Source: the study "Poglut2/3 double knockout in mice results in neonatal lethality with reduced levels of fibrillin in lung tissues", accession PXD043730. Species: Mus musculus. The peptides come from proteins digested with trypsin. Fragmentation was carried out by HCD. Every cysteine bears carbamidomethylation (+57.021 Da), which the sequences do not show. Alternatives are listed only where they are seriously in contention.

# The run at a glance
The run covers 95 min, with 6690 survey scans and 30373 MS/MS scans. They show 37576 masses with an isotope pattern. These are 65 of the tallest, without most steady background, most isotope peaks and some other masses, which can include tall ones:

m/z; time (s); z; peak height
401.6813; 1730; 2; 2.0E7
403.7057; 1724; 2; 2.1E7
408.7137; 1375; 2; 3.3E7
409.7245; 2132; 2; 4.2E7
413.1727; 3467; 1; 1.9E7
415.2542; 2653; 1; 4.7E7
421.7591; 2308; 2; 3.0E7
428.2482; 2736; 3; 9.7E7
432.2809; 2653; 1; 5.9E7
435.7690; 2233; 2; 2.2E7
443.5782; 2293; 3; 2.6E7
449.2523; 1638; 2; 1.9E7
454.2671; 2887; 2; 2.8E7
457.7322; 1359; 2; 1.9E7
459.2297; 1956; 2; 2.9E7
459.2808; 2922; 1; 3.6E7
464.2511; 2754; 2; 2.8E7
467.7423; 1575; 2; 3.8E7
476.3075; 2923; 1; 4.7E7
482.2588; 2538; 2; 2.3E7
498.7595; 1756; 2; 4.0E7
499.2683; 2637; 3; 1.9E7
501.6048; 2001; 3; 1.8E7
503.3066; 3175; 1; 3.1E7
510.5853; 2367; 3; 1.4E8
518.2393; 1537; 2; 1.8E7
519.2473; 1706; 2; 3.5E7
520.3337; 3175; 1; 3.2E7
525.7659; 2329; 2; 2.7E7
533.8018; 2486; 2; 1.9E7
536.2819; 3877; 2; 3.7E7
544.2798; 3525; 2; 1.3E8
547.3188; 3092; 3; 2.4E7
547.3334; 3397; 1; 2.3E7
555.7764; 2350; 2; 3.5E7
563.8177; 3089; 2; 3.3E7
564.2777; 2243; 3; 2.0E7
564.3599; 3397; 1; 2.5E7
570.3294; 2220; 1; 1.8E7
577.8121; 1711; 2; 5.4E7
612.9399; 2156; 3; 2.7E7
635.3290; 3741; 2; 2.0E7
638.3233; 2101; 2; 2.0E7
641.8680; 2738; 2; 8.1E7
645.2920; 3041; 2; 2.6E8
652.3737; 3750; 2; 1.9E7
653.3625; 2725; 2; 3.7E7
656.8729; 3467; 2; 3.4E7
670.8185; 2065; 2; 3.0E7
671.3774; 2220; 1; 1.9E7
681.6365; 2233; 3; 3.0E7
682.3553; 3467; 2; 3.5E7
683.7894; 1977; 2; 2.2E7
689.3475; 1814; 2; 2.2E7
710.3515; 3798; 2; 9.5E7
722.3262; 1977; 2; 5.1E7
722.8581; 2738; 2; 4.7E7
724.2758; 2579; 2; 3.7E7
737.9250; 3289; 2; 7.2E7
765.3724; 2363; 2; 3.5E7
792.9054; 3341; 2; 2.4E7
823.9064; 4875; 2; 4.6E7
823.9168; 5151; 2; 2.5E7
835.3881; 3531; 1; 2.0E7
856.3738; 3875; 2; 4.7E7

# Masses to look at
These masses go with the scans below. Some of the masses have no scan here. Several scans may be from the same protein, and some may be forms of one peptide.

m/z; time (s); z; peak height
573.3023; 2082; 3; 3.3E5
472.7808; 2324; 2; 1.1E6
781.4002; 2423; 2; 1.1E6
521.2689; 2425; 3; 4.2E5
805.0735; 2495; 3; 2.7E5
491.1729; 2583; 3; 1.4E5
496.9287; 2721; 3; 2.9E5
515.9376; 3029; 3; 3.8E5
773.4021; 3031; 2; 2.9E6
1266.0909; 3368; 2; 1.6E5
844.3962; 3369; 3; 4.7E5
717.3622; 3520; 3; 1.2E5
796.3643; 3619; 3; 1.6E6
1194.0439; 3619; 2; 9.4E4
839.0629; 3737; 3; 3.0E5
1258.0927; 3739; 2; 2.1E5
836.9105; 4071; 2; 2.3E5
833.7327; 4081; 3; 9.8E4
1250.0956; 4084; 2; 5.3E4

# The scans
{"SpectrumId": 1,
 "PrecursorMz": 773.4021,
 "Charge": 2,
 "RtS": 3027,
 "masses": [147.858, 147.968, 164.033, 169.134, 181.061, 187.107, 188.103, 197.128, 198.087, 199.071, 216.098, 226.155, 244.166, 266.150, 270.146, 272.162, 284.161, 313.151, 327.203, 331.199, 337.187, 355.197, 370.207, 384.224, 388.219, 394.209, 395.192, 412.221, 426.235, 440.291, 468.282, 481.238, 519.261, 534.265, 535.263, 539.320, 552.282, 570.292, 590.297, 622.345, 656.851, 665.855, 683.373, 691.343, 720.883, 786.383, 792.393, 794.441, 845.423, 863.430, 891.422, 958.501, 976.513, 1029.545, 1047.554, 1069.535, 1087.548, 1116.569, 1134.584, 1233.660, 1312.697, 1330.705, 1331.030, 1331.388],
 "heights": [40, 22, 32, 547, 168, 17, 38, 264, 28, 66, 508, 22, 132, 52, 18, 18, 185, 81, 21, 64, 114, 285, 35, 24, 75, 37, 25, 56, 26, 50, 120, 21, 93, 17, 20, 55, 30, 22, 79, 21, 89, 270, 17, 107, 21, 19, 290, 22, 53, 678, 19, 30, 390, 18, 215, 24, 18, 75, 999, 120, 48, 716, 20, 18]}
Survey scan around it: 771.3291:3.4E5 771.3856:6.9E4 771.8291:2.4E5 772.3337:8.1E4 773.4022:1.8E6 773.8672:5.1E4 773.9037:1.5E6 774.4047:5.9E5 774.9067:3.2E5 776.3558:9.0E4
Peak assignments: y(2) +PK = 244.166, y(3) +S = 331.199, y(4) +G = 388.219, y(5) +M = 519.261, y(6) +A = 590.297, y(7) +T = 691.343, y(8) +T = 792.393, y(9) +A = 863.430, y(10) +I = 976.513, y(11) +A = 1047.554, y(12) +S = 1134.584, y(13) +V = 1233.660, y(14) +P = 1330.705, y(14) 2+ = 665.855, b(2) +SQ = 216.098, b(3) +P = 313.151, b(4) +V = 412.221, b(6) +SA = 570.292, b(7) +I = 683.373, y(2)-H2O = 226.155, y(4)-H2O = 370.207, y(9)-H2O = 845.423, y(10)-H2O = 958.501, y(11)-H2O = 1029.545, y(12)-H2O = 1116.569, y(14)-H2O = 1312.697, y(14)-H2O 2+ = 656.851, y(15)-H2O 2+ = 720.883, b(2)-H2O = 198.087, b(2)-NH3 = 199.071, b(4)-H2O = 394.209, b(4)-NH3 = 395.192, b(5)-H2O = 481.238, b(6)-H2O = 552.282, a(2) = 188.103, a(4) = 384.224, int. PV-CO = 169.134, int. VS = 187.107, int. PV = 197.128, int. PVS-H2O = 266.150, int. SAI = 272.162, int. PVS = 284.161, int. PVSA = 355.197, int. PVSAI = 468.282, int. PVSAIA = 539.320
Possible peptides:
#1 SQPVSAIATTAMGSPK, 0.99
Protein: Tenascin (Tnc, Q80YX1)

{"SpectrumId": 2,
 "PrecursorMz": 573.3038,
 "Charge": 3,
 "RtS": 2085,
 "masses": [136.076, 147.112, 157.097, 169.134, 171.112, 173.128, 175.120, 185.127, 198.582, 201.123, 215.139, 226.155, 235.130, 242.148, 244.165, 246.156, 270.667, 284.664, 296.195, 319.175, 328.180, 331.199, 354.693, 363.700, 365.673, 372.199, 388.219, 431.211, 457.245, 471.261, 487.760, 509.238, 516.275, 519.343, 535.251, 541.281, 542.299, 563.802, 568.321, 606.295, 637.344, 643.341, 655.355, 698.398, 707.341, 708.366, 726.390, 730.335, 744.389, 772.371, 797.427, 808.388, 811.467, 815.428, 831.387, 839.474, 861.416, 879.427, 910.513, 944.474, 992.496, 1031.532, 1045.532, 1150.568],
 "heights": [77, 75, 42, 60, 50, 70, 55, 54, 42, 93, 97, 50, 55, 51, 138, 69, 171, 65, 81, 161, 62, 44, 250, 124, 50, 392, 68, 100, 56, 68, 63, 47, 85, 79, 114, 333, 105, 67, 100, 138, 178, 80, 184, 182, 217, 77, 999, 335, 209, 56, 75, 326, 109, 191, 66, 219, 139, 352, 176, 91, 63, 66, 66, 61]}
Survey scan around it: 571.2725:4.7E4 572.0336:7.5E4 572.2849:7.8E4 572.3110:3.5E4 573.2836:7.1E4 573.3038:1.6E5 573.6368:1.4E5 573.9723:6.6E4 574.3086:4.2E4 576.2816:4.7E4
Relative to scan 1, the neutral mass is about 172.10 Da heavier. Shared peaks include scan 1's y(2), y(3) and y(4).
Peak assignments: y(1) +K = 147.112, y(2) +P = 244.165, y(3) +S = 331.199, y(4) +G = 388.219, y(5) +M[+15.9949] = 535.251, y(6) +A = 606.295, y(7) +T = 707.341, y(8) +T = 808.388, y(9) +A = 879.427, y(12) +SAI = 1150.568, b(3) +RSQ = 372.199, b(4) 2+ +P = 235.130, b(5) +V = 568.321, b(5) 2+ = 284.664, b(6) +S = 655.355, b(6) 2+ = 328.180, b(7) +A = 726.390, b(7) 2+ = 363.700, b(8) +I = 839.474, b(9) +A = 910.513, y(2)-H2O = 226.155, y(3)-H2O 2+ = 157.097, y(7)-CH4SO = 643.341, y(8)-CH4SO = 744.389, y(9)-CH4SO = 815.428, y(9)-H2O = 861.416, y(9)-H2O 2+ = 431.211, y(11)-H2O = 1045.532, b(6)-H2O = 637.344, b(6)-H2O 2+ = 319.175, b(7)-H2O 2+ = 354.693, a(7) = 698.398, int. AI = 185.127
Possible peptides:
#1 RSQPVSAIATTAM[+15.9949]GSPK, 0.99
Protein: Tenascin (Tnc, Q80YX1)

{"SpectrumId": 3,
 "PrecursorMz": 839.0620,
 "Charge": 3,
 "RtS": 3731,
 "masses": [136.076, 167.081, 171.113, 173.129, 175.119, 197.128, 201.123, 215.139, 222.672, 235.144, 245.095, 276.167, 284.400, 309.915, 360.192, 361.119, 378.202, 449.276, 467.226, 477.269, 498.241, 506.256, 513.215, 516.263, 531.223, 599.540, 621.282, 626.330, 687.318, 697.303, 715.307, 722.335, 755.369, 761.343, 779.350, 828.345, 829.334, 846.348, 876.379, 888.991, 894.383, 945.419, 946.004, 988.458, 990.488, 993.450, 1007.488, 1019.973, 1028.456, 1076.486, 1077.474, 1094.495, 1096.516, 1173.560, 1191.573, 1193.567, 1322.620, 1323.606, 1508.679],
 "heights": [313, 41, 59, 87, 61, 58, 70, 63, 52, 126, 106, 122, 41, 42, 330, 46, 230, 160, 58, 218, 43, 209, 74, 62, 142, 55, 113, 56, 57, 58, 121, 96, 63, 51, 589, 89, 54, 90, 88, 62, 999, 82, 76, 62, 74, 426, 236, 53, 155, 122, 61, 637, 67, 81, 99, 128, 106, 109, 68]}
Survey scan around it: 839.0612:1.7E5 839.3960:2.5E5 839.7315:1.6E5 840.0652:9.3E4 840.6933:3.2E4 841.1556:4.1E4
Peak assignments: y(1) +R = 175.119, y(2) +T = 276.167, y(4) +TE = 506.256, y(5) +D = 621.282, y(6) +T = 722.335, y(7) +G = 779.350, y(8) +D = 894.383, y(9) +V = 993.450, y(10) +T = 1094.495, y(11) +V = 1193.567, y(14) +PSM = 1508.679, y(20) 2+ = 1019.973, b(2) +IT = 215.139, b(3) +Y = 378.202, b(4) +V = 477.269, b(10) = 1007.488, b(12) +PS = 1191.573, b(13) +M = 1322.620, y(7)-H2O = 761.343, y(8)-H2O = 876.379, y(10)-H2O = 1076.486, y(10)-NH3 = 1077.474, b(2)-H2O = 197.128, b(3)-H2O = 360.192, b(12)-H2O = 1173.560, a(4) = 449.276, int. VT-CO = 173.129, int. VT = 201.123, int. PM[+15.9949] = 245.095, int. PM[+15.9949]TGGA = 531.223, immonium Y = 136.076
Possible peptides:
#1 ITYVPM[+15.9949]TGGAPSMVTVDGTDTETR, 0.99
Protein: Tenascin (Tnc, Q80YX1)

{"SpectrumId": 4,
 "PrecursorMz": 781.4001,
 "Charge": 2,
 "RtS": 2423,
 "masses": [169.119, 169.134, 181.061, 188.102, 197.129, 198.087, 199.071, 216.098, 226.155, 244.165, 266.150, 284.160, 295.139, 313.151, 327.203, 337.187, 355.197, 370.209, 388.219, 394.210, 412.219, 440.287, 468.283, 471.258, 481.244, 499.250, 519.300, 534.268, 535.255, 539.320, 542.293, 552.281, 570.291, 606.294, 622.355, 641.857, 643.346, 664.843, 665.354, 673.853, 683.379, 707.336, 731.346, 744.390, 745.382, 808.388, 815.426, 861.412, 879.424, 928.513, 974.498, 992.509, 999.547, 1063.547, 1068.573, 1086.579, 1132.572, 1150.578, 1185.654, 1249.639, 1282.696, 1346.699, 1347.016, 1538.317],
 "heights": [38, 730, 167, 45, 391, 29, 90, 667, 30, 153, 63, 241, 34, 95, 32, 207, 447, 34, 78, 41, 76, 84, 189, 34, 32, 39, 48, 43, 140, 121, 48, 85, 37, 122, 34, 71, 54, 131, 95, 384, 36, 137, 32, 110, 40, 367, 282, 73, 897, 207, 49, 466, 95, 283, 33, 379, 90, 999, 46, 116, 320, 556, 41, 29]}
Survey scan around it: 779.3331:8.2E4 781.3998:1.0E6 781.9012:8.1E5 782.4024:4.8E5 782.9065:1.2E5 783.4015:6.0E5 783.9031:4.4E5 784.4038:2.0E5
Against scan 1, the neutral mass is about 16.00 Da heavier. Recurring here: that scan's b(2), b(3), b(4), b(6), b(7), y(2) and y(4). Shifted by that mass: scan 1's y(5) to 535.255, y(6) to 606.294, y(7) to 707.336, y(8) to 808.388, y(9) to 879.424.
Peak assignments: y(2) +PK = 244.165, y(4) +GS = 388.219, y(5) +M[+15.9949] = 535.255, y(6) +A = 606.294, y(7) +T = 707.336, y(8) +T = 808.388, y(9) +A = 879.424, y(10) +I = 992.509, y(11) +A = 1063.547, y(12) +S = 1150.578, y(13) +V = 1249.639, y(14) +P = 1346.699, y(14) 2+ = 673.853, b(2) +SQ = 216.098, b(3) +P = 313.151, b(4) +V = 412.219, b(5) +S = 499.250, b(6) +A = 570.291, b(7) +I = 683.379, y(2)-H2O = 226.155, y(4)-H2O = 370.209, y(8)-CH4SO = 744.390, y(9)-CH4SO = 815.426, y(9)-H2O = 861.412, y(10)-CH4SO = 928.513, y(10)-H2O = 974.498, y(11)-CH4SO = 999.547, y(12)-CH4SO = 1086.579, y(12)-H2O = 1132.572, y(13)-CH4SO = 1185.654, y(14)-CH4SO = 1282.696, y(14)-CH4SO 2+ = 641.857, y(14)-H2O 2+ = 664.843, b(2)-H2O = 198.087, b(2)-NH3 = 199.071, b(3)-H2O = 295.139, b(4)-H2O = 394.210, b(5)-H2O = 481.244, b(6)-H2O = 552.281, a(2) = 188.102, a(5) = 471.258, a(6) = 542.293, int. PV-CO = 169.134, int. PV = 197.129, int. PVS-H2O = 266.150, int. PVS = 284.160, int. PVSA = 355.197, int. PVSAI = 468.283, int. PVSAIA = 539.320
Possible peptides:
#1 SQPVSAIATTAM[+15.9949]GSPK, 0.99
Protein: Tenascin (Tnc, Q80YX1)

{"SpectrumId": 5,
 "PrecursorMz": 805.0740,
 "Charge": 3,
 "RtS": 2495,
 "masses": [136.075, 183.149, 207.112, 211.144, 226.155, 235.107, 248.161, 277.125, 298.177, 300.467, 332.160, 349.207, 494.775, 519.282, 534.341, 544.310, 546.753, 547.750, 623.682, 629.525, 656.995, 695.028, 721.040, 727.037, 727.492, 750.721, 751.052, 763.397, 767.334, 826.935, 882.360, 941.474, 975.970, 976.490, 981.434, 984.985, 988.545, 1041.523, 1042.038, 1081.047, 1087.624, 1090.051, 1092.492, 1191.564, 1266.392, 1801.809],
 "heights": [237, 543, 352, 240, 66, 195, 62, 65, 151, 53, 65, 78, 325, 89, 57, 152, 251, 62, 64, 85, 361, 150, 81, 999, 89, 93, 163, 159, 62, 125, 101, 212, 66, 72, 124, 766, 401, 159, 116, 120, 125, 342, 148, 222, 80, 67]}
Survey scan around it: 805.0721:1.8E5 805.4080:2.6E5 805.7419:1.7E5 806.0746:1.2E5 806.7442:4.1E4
Peak assignments: y(2) +TK = 248.161, y(3) +T = 349.207, y(7) = 763.397, y(9) +PK = 988.545, y(9) 2+ = 494.775, y(10) +V = 1087.624, y(10) 2+ = 544.310, y(15) 2+ = 826.935, y(18) 2+ +GGD = 941.474, y(19) 2+ +S = 984.985, y(20) 2+ +I = 1041.523, y(21) 2+ +P = 1090.051, y(21) 3+ = 727.037, y(22) 3+ +A = 750.721, b(2) +YA = 235.107, b(3) +P = 332.160, y(19)-H2O 2+ = 975.970, y(21)-H2O 2+ = 1081.047, a(2) = 207.112, int. PI-CO = 183.149, int. PI = 211.144, int. PK = 226.155, int. PIS = 298.177, immonium Y = 136.075, y(22) 3+ isotope = 751.052
Possible peptides:
#1 YAPISGGDHAEIDVPKSQQATTK, 0.90
Protein: Tenascin (Tnc, Q80YX1)

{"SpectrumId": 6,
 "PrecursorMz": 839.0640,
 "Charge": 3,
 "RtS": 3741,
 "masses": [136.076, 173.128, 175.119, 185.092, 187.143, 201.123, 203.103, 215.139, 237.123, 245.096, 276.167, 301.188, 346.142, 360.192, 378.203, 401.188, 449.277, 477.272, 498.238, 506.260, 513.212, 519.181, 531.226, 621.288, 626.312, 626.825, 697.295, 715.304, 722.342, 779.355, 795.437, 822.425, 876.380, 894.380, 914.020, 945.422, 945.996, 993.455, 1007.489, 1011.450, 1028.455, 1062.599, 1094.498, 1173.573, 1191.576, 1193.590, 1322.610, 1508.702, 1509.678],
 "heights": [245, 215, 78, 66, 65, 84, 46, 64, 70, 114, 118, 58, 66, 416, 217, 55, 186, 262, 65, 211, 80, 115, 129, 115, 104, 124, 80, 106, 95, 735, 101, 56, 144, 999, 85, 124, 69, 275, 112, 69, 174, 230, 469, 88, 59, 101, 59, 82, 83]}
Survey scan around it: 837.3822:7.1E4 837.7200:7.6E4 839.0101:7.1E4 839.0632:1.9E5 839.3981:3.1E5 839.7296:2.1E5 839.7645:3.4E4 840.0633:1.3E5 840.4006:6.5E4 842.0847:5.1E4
Same precursor as scan 3 and at about the same time. Shared peaks include scan 3's y(4), y(5), y(6), y(7), y(8), y(9), y(10) and y(14).
Peak assignments: y(1) +R = 175.119, y(2) +T = 276.167, y(4) +TE = 506.260, y(5) +D = 621.288, y(6) +T = 722.342, y(7) +G = 779.355, y(8) +D = 894.380, y(9) +V = 993.455, y(10) +T = 1094.498, y(14) = 1508.702, b(2) +IT = 215.139, b(3) +Y = 378.203, b(4) +V = 477.272, b(10) = 1007.489, b(12) +PS = 1191.576, b(13) +M = 1322.610, y(8)-H2O = 876.380, y(20)-NH3 2+ = 1011.450, b(3)-H2O = 360.192, b(12)-H2O = 1173.573, a(2) = 187.143, a(4) = 449.277, int. VT-CO = 173.128, int. PS = 185.092, int. VT = 201.123, int. PM[+15.9949] = 245.096, int. PM[+15.9949]T = 346.142, int. PM[+15.9949]TGGA = 531.226, immonium Y = 136.076
Possible peptides:
#1 ITYVPM[+15.9949]TGGAPSMVTVDGTDTETR, 0.99
Protein: Tenascin (Tnc, Q80YX1)

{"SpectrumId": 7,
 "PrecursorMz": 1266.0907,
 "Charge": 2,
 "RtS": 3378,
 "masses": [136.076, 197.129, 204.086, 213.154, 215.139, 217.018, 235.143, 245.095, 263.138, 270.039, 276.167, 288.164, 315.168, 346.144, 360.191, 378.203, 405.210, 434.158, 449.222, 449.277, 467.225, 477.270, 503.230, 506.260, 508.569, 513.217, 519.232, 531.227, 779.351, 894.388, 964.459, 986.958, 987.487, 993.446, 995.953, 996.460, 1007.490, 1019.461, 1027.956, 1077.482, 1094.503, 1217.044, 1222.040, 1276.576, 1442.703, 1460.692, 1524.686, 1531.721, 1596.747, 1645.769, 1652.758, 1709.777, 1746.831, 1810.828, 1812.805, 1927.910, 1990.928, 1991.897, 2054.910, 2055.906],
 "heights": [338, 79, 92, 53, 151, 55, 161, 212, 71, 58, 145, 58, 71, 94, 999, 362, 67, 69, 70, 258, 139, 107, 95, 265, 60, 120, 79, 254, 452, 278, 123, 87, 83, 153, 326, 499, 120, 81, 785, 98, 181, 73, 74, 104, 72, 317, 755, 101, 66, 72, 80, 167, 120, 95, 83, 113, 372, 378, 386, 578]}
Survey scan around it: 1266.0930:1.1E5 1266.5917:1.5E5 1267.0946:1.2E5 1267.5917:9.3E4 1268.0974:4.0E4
Compared with scan 6, the neutral mass is about 16.00 Da heavier. The peaks in common include scan 6's b(4), b(10), y(2), y(4), y(7), y(8), y(9) and y(10). Shifted by that mass: scan 6's y(14) to 1524.686.
Peak assignments: y(2) +TR = 276.167, y(3) +E = 405.210, y(4) +T = 506.260, y(7) +GTD = 779.351, y(8) +D = 894.388, y(9) +V = 993.446, y(10) +T = 1094.503, y(14) = 1524.686, y(16) +GA = 1652.758, y(17) +G = 1709.777, y(18) +T = 1810.828, y(20) +PM[+15.9949] = 2054.910, y(20) 2+ = 1027.956, y(21) 2+ +V = 1077.482, b(2) +IT = 215.139, b(3) +Y = 378.203, b(4) +V = 477.270, b(10) = 1007.490, y(14)-CH4SO = 1460.692, y(15)-CH4SO = 1531.721, y(17)-CH4SO = 1645.769, y(20)-CH4SO 2+ = 995.953, y(20)-NH3 2+ = 1019.461, b(2)-H2O = 197.129, b(3)-H2O = 360.191, a(4) = 449.277, int. YV-CO = 235.143, int. PM[+15.9949] = 245.095, int. YV = 263.138, int. PM[+15.9949]T = 346.144, int. PM[+15.9949]TGGA = 531.227, immonium Y = 136.076, y(20)-CH4SO 2+ isotope = 996.460, y(20) isotope = 2055.906
Possible peptides:
#1 ITYVPM[+15.9949]TGGAPSM[+15.9949]VTVDGTDTETR, 0.99
Protein: Tenascin (Tnc, Q80YX1)

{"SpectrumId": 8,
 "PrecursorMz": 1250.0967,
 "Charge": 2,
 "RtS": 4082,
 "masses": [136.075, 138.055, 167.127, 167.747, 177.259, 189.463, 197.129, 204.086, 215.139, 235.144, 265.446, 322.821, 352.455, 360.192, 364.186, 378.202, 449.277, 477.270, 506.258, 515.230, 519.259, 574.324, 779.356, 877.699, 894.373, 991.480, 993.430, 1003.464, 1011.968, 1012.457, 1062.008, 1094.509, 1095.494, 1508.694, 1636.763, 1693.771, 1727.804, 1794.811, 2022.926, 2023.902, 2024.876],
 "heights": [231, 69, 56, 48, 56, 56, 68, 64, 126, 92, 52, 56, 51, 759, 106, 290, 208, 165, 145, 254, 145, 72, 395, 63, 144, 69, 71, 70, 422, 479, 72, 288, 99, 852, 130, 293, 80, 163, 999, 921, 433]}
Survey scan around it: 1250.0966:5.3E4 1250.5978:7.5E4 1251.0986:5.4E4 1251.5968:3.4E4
Relative to scan 3, this peptide measures about 15.99 Da lighter. The peaks in common include scan 3's b(3), b(4), y(4), y(7), y(8), y(9), y(10) and y(14). Shifted by that mass, divided by the ion's charge: scan 3's y(20) 2+ to 1011.968.
Peak assignments: y(4) = 506.258, y(7) +GTD = 779.356, y(8) +D = 894.373, y(9) +V = 993.430, y(10) +T = 1094.509, y(14) = 1508.694, y(16) +GA = 1636.763, y(17) +G = 1693.771, y(18) +T = 1794.811, y(20) +PM = 2022.926, y(20) 2+ = 1011.968, b(2) +IT = 215.139, b(3) +Y = 378.202, b(4) +V = 477.270, b(5) +P = 574.324, b(10) = 991.480, y(20)-NH3 2+ = 1003.464, b(2)-H2O = 197.129, b(3)-H2O = 360.192, a(4) = 449.277, int. TYV = 364.186, int. PMTGGA = 515.230, immonium Y = 136.075
Possible peptides:
#1 ITYVPMTGGAPSMVTVDGTDTETR, 0.99
Protein: Tenascin (Tnc, Q80YX1)

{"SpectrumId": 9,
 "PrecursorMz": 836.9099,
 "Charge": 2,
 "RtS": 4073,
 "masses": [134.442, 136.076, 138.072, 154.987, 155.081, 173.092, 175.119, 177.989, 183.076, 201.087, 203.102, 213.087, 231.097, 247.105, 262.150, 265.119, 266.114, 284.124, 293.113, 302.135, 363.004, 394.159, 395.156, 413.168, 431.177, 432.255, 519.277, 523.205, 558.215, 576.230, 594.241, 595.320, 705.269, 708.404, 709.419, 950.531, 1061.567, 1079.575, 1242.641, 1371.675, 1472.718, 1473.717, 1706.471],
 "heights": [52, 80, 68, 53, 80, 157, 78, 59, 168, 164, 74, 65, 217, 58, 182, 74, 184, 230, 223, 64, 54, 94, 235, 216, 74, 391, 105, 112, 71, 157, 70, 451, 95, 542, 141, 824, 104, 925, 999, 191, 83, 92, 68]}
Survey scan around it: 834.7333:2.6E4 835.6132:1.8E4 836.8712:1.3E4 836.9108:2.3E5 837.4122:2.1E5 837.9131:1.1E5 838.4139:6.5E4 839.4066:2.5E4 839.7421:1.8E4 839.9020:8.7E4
Peak assignments: y(1) +R = 175.119, y(2) +S = 262.150, y(4) +GI = 432.255, y(5) +Y = 595.320, y(6) +L = 708.404, y(8) +IE = 950.531, y(9) +E = 1079.575, y(10) +Y = 1242.641, y(11) +E = 1371.675, y(12) +T = 1472.718, b(2) +EA = 201.087, b(3) +T = 302.135, b(4) +E = 431.177, b(5) +Y = 594.241, y(9)-H2O = 1061.567, b(2)-H2O = 183.076, b(3)-H2O = 284.124, b(4)-H2O = 413.168, b(5)-H2O = 576.230, b(6)-H2O = 705.269, a(2) = 173.092, int. TE-CO = 203.102, int. TE-H2O = 213.087, int. TE = 231.097, int. EY-CO = 265.119, int. EY = 293.113, int. TEY = 394.159, int. TEYE = 523.205, immonium Y = 136.076, y(12) isotope = 1473.717
Possible peptides:
#1 EATEYEIELYGISR, 0.99
Protein: Tenascin (Tnc, Q80YX1)

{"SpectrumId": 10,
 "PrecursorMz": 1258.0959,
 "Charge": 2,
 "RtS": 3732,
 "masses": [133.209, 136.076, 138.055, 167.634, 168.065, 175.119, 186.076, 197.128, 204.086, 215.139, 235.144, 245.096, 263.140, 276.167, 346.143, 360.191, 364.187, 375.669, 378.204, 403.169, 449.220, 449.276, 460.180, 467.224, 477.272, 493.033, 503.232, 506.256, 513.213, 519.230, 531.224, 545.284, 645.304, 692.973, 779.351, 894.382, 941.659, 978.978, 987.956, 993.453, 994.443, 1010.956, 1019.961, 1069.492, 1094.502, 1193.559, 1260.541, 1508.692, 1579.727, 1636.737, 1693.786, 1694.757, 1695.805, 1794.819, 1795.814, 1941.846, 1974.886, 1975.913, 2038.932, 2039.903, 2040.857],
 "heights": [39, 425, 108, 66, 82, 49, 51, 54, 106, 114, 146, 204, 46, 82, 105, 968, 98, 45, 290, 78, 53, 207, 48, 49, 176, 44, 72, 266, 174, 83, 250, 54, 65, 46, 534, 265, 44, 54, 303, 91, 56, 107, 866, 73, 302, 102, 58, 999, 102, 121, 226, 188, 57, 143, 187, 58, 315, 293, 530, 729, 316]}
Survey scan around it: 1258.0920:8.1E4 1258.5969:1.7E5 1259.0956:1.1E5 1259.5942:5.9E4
The same neutral mass as scan 6, at another charge and at about the same time. The peaks in common include that scan's y(1), y(2), y(4), y(7), y(8), y(9), y(10) and y(14).
Peak assignments: y(1) +R = 175.119, y(2) +T = 276.167, y(4) +TE = 506.256, y(7) +GTD = 779.351, y(8) +D = 894.382, y(9) +V = 993.453, y(10) +T = 1094.502, y(11) +V = 1193.559, y(14) +PSM = 1508.692, y(15) +A = 1579.727, y(16) +G = 1636.737, y(17) +G = 1693.786, y(18) +T = 1794.819, y(19) +M[+15.9949] = 1941.846, y(20) +P = 2038.932, y(20) 2+ = 1019.961, y(21) 2+ +V = 1069.492, b(2) +IT = 215.139, b(3) +Y = 378.204, b(4) +V = 477.272, y(20)-CH4SO 2+ = 987.956, y(20)-H2O 2+ = 1010.956, b(2)-H2O = 197.128, b(3)-H2O = 360.191, a(4) = 449.276, int. YV-CO = 235.144, int. PM[+15.9949] = 245.096, int. YV = 263.140, int. PM[+15.9949]T = 346.143, int. TYV = 364.187, int. PM[+15.9949]TGGA = 531.224, immonium Y = 136.076, y(18) isotope = 1795.814
Possible peptides:
#1 ITYVPM[+15.9949]TGGAPSMVTVDGTDTETR, 0.99
Protein: Tenascin (Tnc, Q80YX1)

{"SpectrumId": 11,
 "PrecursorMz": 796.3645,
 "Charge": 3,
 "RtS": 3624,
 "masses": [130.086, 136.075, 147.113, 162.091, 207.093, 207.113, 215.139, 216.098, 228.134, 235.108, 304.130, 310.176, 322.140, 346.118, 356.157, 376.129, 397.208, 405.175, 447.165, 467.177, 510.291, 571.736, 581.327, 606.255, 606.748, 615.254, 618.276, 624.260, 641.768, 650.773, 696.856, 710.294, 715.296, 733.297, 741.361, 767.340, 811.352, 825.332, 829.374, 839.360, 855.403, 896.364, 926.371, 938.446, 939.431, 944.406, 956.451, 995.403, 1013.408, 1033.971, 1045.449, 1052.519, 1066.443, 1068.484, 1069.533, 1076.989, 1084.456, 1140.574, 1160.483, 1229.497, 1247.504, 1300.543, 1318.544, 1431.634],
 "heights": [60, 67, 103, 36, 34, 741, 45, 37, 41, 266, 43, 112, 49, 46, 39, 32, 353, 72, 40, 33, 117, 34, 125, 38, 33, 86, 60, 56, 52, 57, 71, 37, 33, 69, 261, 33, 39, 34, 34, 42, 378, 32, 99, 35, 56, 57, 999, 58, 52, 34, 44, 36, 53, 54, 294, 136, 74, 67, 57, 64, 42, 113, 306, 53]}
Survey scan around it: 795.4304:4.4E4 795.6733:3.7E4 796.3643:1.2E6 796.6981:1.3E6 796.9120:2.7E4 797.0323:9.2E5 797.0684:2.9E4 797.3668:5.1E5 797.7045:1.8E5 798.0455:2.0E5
Peak assignments: y(1) +K = 147.113, y(2) +Y = 310.176, y(3) +S = 397.208, y(4) +L = 510.291, y(5) +A = 581.327, y(6) +C = 741.361, y(7) +N = 855.403, y(8) +T = 956.451, y(9) +I = 1069.533, y(10) +A = 1140.574, y(19) 2+ = 1076.989, b(2) +SF = 235.108, b(3) +S = 322.140, b(7) = 829.374, b(8) +D = 944.406, b(9) +T = 1045.449, b(10) +D = 1160.483, b(11) +S = 1247.504, b(11) 2+ = 624.260, b(12) +A = 1318.544, b(13) +I = 1431.634, y(1)-NH3 = 130.086, y(8)-H2O = 938.446, y(8)-NH3 = 939.431, y(19)-NH3 2+ = 1068.484, b(3)-H2O = 304.130, b(4)-H2O = 405.175, b(10)-H2O 2+ = 571.736, b(11)-H2O = 1229.497, b(11)-H2O 2+ = 615.254, b(12)-H2O = 1300.543, b(12)-H2O 2+ = 650.773, a(2) = 207.113, int. IT = 215.139, int. TN = 216.098, int. NCA = 346.118, int. TNC = 376.129, int. TNCA = 447.165, int. STYD = 467.177, immonium Y = 136.075
Possible peptides:
#1 SFSTYDKDTDSAITNCALSYK, 0.99
Protein: Tenascin (Tnc, Q80YX1)

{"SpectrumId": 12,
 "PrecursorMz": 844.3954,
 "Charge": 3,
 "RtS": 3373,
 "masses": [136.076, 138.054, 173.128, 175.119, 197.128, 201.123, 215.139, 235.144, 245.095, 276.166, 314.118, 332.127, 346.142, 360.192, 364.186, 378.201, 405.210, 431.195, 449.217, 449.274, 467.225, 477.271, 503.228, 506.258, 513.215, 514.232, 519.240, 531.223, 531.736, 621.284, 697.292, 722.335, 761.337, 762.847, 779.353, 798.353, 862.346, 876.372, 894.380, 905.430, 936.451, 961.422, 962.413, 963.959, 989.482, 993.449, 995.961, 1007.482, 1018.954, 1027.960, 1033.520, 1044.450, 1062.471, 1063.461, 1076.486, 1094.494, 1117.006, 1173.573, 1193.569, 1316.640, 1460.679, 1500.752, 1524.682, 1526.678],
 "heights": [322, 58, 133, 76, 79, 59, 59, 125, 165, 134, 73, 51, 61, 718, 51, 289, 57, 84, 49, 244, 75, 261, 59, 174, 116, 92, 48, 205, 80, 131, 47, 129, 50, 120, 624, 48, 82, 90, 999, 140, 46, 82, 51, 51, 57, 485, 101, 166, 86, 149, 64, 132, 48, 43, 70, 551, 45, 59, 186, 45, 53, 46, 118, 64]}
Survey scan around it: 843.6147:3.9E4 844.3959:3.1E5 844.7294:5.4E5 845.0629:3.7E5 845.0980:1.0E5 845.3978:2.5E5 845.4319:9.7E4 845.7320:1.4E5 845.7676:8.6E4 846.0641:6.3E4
The same neutral mass as scan 7, in a different charge state and at about the same time. The peaks in common include that scan's y(3), y(4), y(7), y(8), y(9), y(10), y(14) and y(20) 2+.
Peak assignments: y(1) +R = 175.119, y(2) +T = 276.166, y(3) +E = 405.210, y(4) +T = 506.258, y(5) +D = 621.284, y(6) +T = 722.335, y(7) +G = 779.353, y(8) +D = 894.380, y(9) +V = 993.449, y(10) +T = 1094.494, y(11) +V = 1193.569, y(14) +PSM[+15.9949] = 1524.682, y(14) 2+ = 762.847, y(20) 2+ = 1027.960, b(2) +IT = 215.139, b(3) +Y = 378.201, b(4) +V = 477.271, b(9) = 936.451, b(10) +A = 1007.482, y(7)-H2O = 761.337, y(8)-H2O = 876.372, y(10)-H2O = 1076.486, y(14)-CH4SO = 1460.679, y(20)-CH4SO 2+ = 995.961, y(20)-H2O 2+ = 1018.954, b(2)-H2O = 197.128, b(3)-H2O = 360.192, b(10)-H2O = 989.482, b(12)-H2O = 1173.573, a(4) = 449.274, int. VT-CO = 173.128, int. VT = 201.123, int. PM[+15.9949] = 245.095, int. PSM[+15.9949]-H2O = 314.118, int. PSM[+15.9949] = 332.127, int. PM[+15.9949]T = 346.142, int. TYV = 364.186, int. PSM[+15.9949]V = 431.195, int. PM[+15.9949]TGGA = 531.223, immonium Y = 136.076
Possible peptides:
#1 ITYVPM[+15.9949]TGGAPSM[+15.9949]VTVDGTDTETR, 0.99
Protein: Tenascin (Tnc, Q80YX1)

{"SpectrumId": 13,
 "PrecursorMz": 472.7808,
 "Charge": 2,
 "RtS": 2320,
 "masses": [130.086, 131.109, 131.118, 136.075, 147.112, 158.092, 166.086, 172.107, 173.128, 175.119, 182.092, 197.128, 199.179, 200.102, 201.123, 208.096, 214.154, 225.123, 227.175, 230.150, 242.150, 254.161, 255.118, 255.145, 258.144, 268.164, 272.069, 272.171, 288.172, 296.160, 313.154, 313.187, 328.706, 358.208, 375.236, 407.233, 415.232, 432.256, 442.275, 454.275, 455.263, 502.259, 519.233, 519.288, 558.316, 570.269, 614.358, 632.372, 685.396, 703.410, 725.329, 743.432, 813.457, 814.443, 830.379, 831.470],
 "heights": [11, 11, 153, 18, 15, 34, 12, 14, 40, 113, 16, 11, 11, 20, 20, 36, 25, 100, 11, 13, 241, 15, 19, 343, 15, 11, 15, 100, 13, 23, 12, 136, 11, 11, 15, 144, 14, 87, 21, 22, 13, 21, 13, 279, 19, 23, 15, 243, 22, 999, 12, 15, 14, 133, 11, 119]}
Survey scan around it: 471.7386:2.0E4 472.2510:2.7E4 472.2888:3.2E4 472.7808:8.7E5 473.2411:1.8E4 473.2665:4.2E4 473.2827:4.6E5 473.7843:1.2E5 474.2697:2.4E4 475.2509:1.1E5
Peak assignments: y(1) +R = 175.119, y(3) +SL = 375.236, y(4) +G = 432.256, y(5) +S = 519.288, y(6) +L = 632.372, y(7) +A = 703.410, y(8) +Q = 831.470, b(2) +IQ = 242.150, b(3) +A = 313.187, y(1)-NH3 = 158.092, y(3)-NH3 = 358.208, y(4)-NH3 = 415.232, y(5)-NH3 = 502.259, y(6)-H2O = 614.358, y(7)-H2O = 685.396, y(8)-H2O = 813.457, y(8)-NH3 = 814.443, y(8)-H2O 2+ = 407.233, b(2)-NH3 = 225.123, b(3)-NH3 = 296.160, a(2) = 214.154, int. QA-CO = 172.107, int. LS-CO = 173.128, int. QA = 200.102, int. LS = 201.123, int. LSG = 258.144
Possible peptides:
#1 IQALSGSLR, 0.99
Protein: Tenascin (Tnc, Q80YX1)

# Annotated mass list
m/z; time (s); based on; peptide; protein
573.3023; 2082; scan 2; RSQPVSAIATTAM[+15.9949]GSPK; Tnc
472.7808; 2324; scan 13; IQALSGSLR; Tnc
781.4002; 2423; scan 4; SQPVSAIATTAM[+15.9949]GSPK; Tnc
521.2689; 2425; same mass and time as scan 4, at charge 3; SQPVSAIATTAM[+15.9949]GSPK; Tnc
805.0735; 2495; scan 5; YAPISGGDHAEIDVPKSQQATTK; Tnc
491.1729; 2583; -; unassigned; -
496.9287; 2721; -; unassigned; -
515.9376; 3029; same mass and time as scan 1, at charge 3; SQPVSAIATTAMGSPK; Tnc
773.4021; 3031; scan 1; SQPVSAIATTAMGSPK; Tnc
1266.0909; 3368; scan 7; ITYVPM[+15.9949]TGGAPSM[+15.9949]VTVDGTDTETR; Tnc
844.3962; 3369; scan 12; ITYVPM[+15.9949]TGGAPSM[+15.9949]VTVDGTDTETR; Tnc
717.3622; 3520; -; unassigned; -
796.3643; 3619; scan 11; SFSTYDKDTDSAITNCALSYK; Tnc
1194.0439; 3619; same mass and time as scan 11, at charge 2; SFSTYDKDTDSAITNCALSYK; Tnc
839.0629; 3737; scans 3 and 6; ITYVPM[+15.9949]TGGAPSMVTVDGTDTETR; Tnc
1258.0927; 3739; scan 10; ITYVPM[+15.9949]TGGAPSMVTVDGTDTETR; Tnc
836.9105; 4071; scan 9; EATEYEIELYGISR; Tnc
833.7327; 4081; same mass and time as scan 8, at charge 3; ITYVPMTGGAPSMVTVDGTDTETR; Tnc
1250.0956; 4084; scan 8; ITYVPMTGGAPSMVTVDGTDTETR; Tnc

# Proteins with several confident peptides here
- Scans 1, 2, 3, 4, 5, 6, 7, 8, 9, 10, 11, 12 and 13: 7 peptides of Tenascin (Tnc, Q80YX1). These scans cover residues 927-949, 1591-1604, 1607-1623, 1651-1674, 1864-1872 and 2030-2050 of its 2110 residues.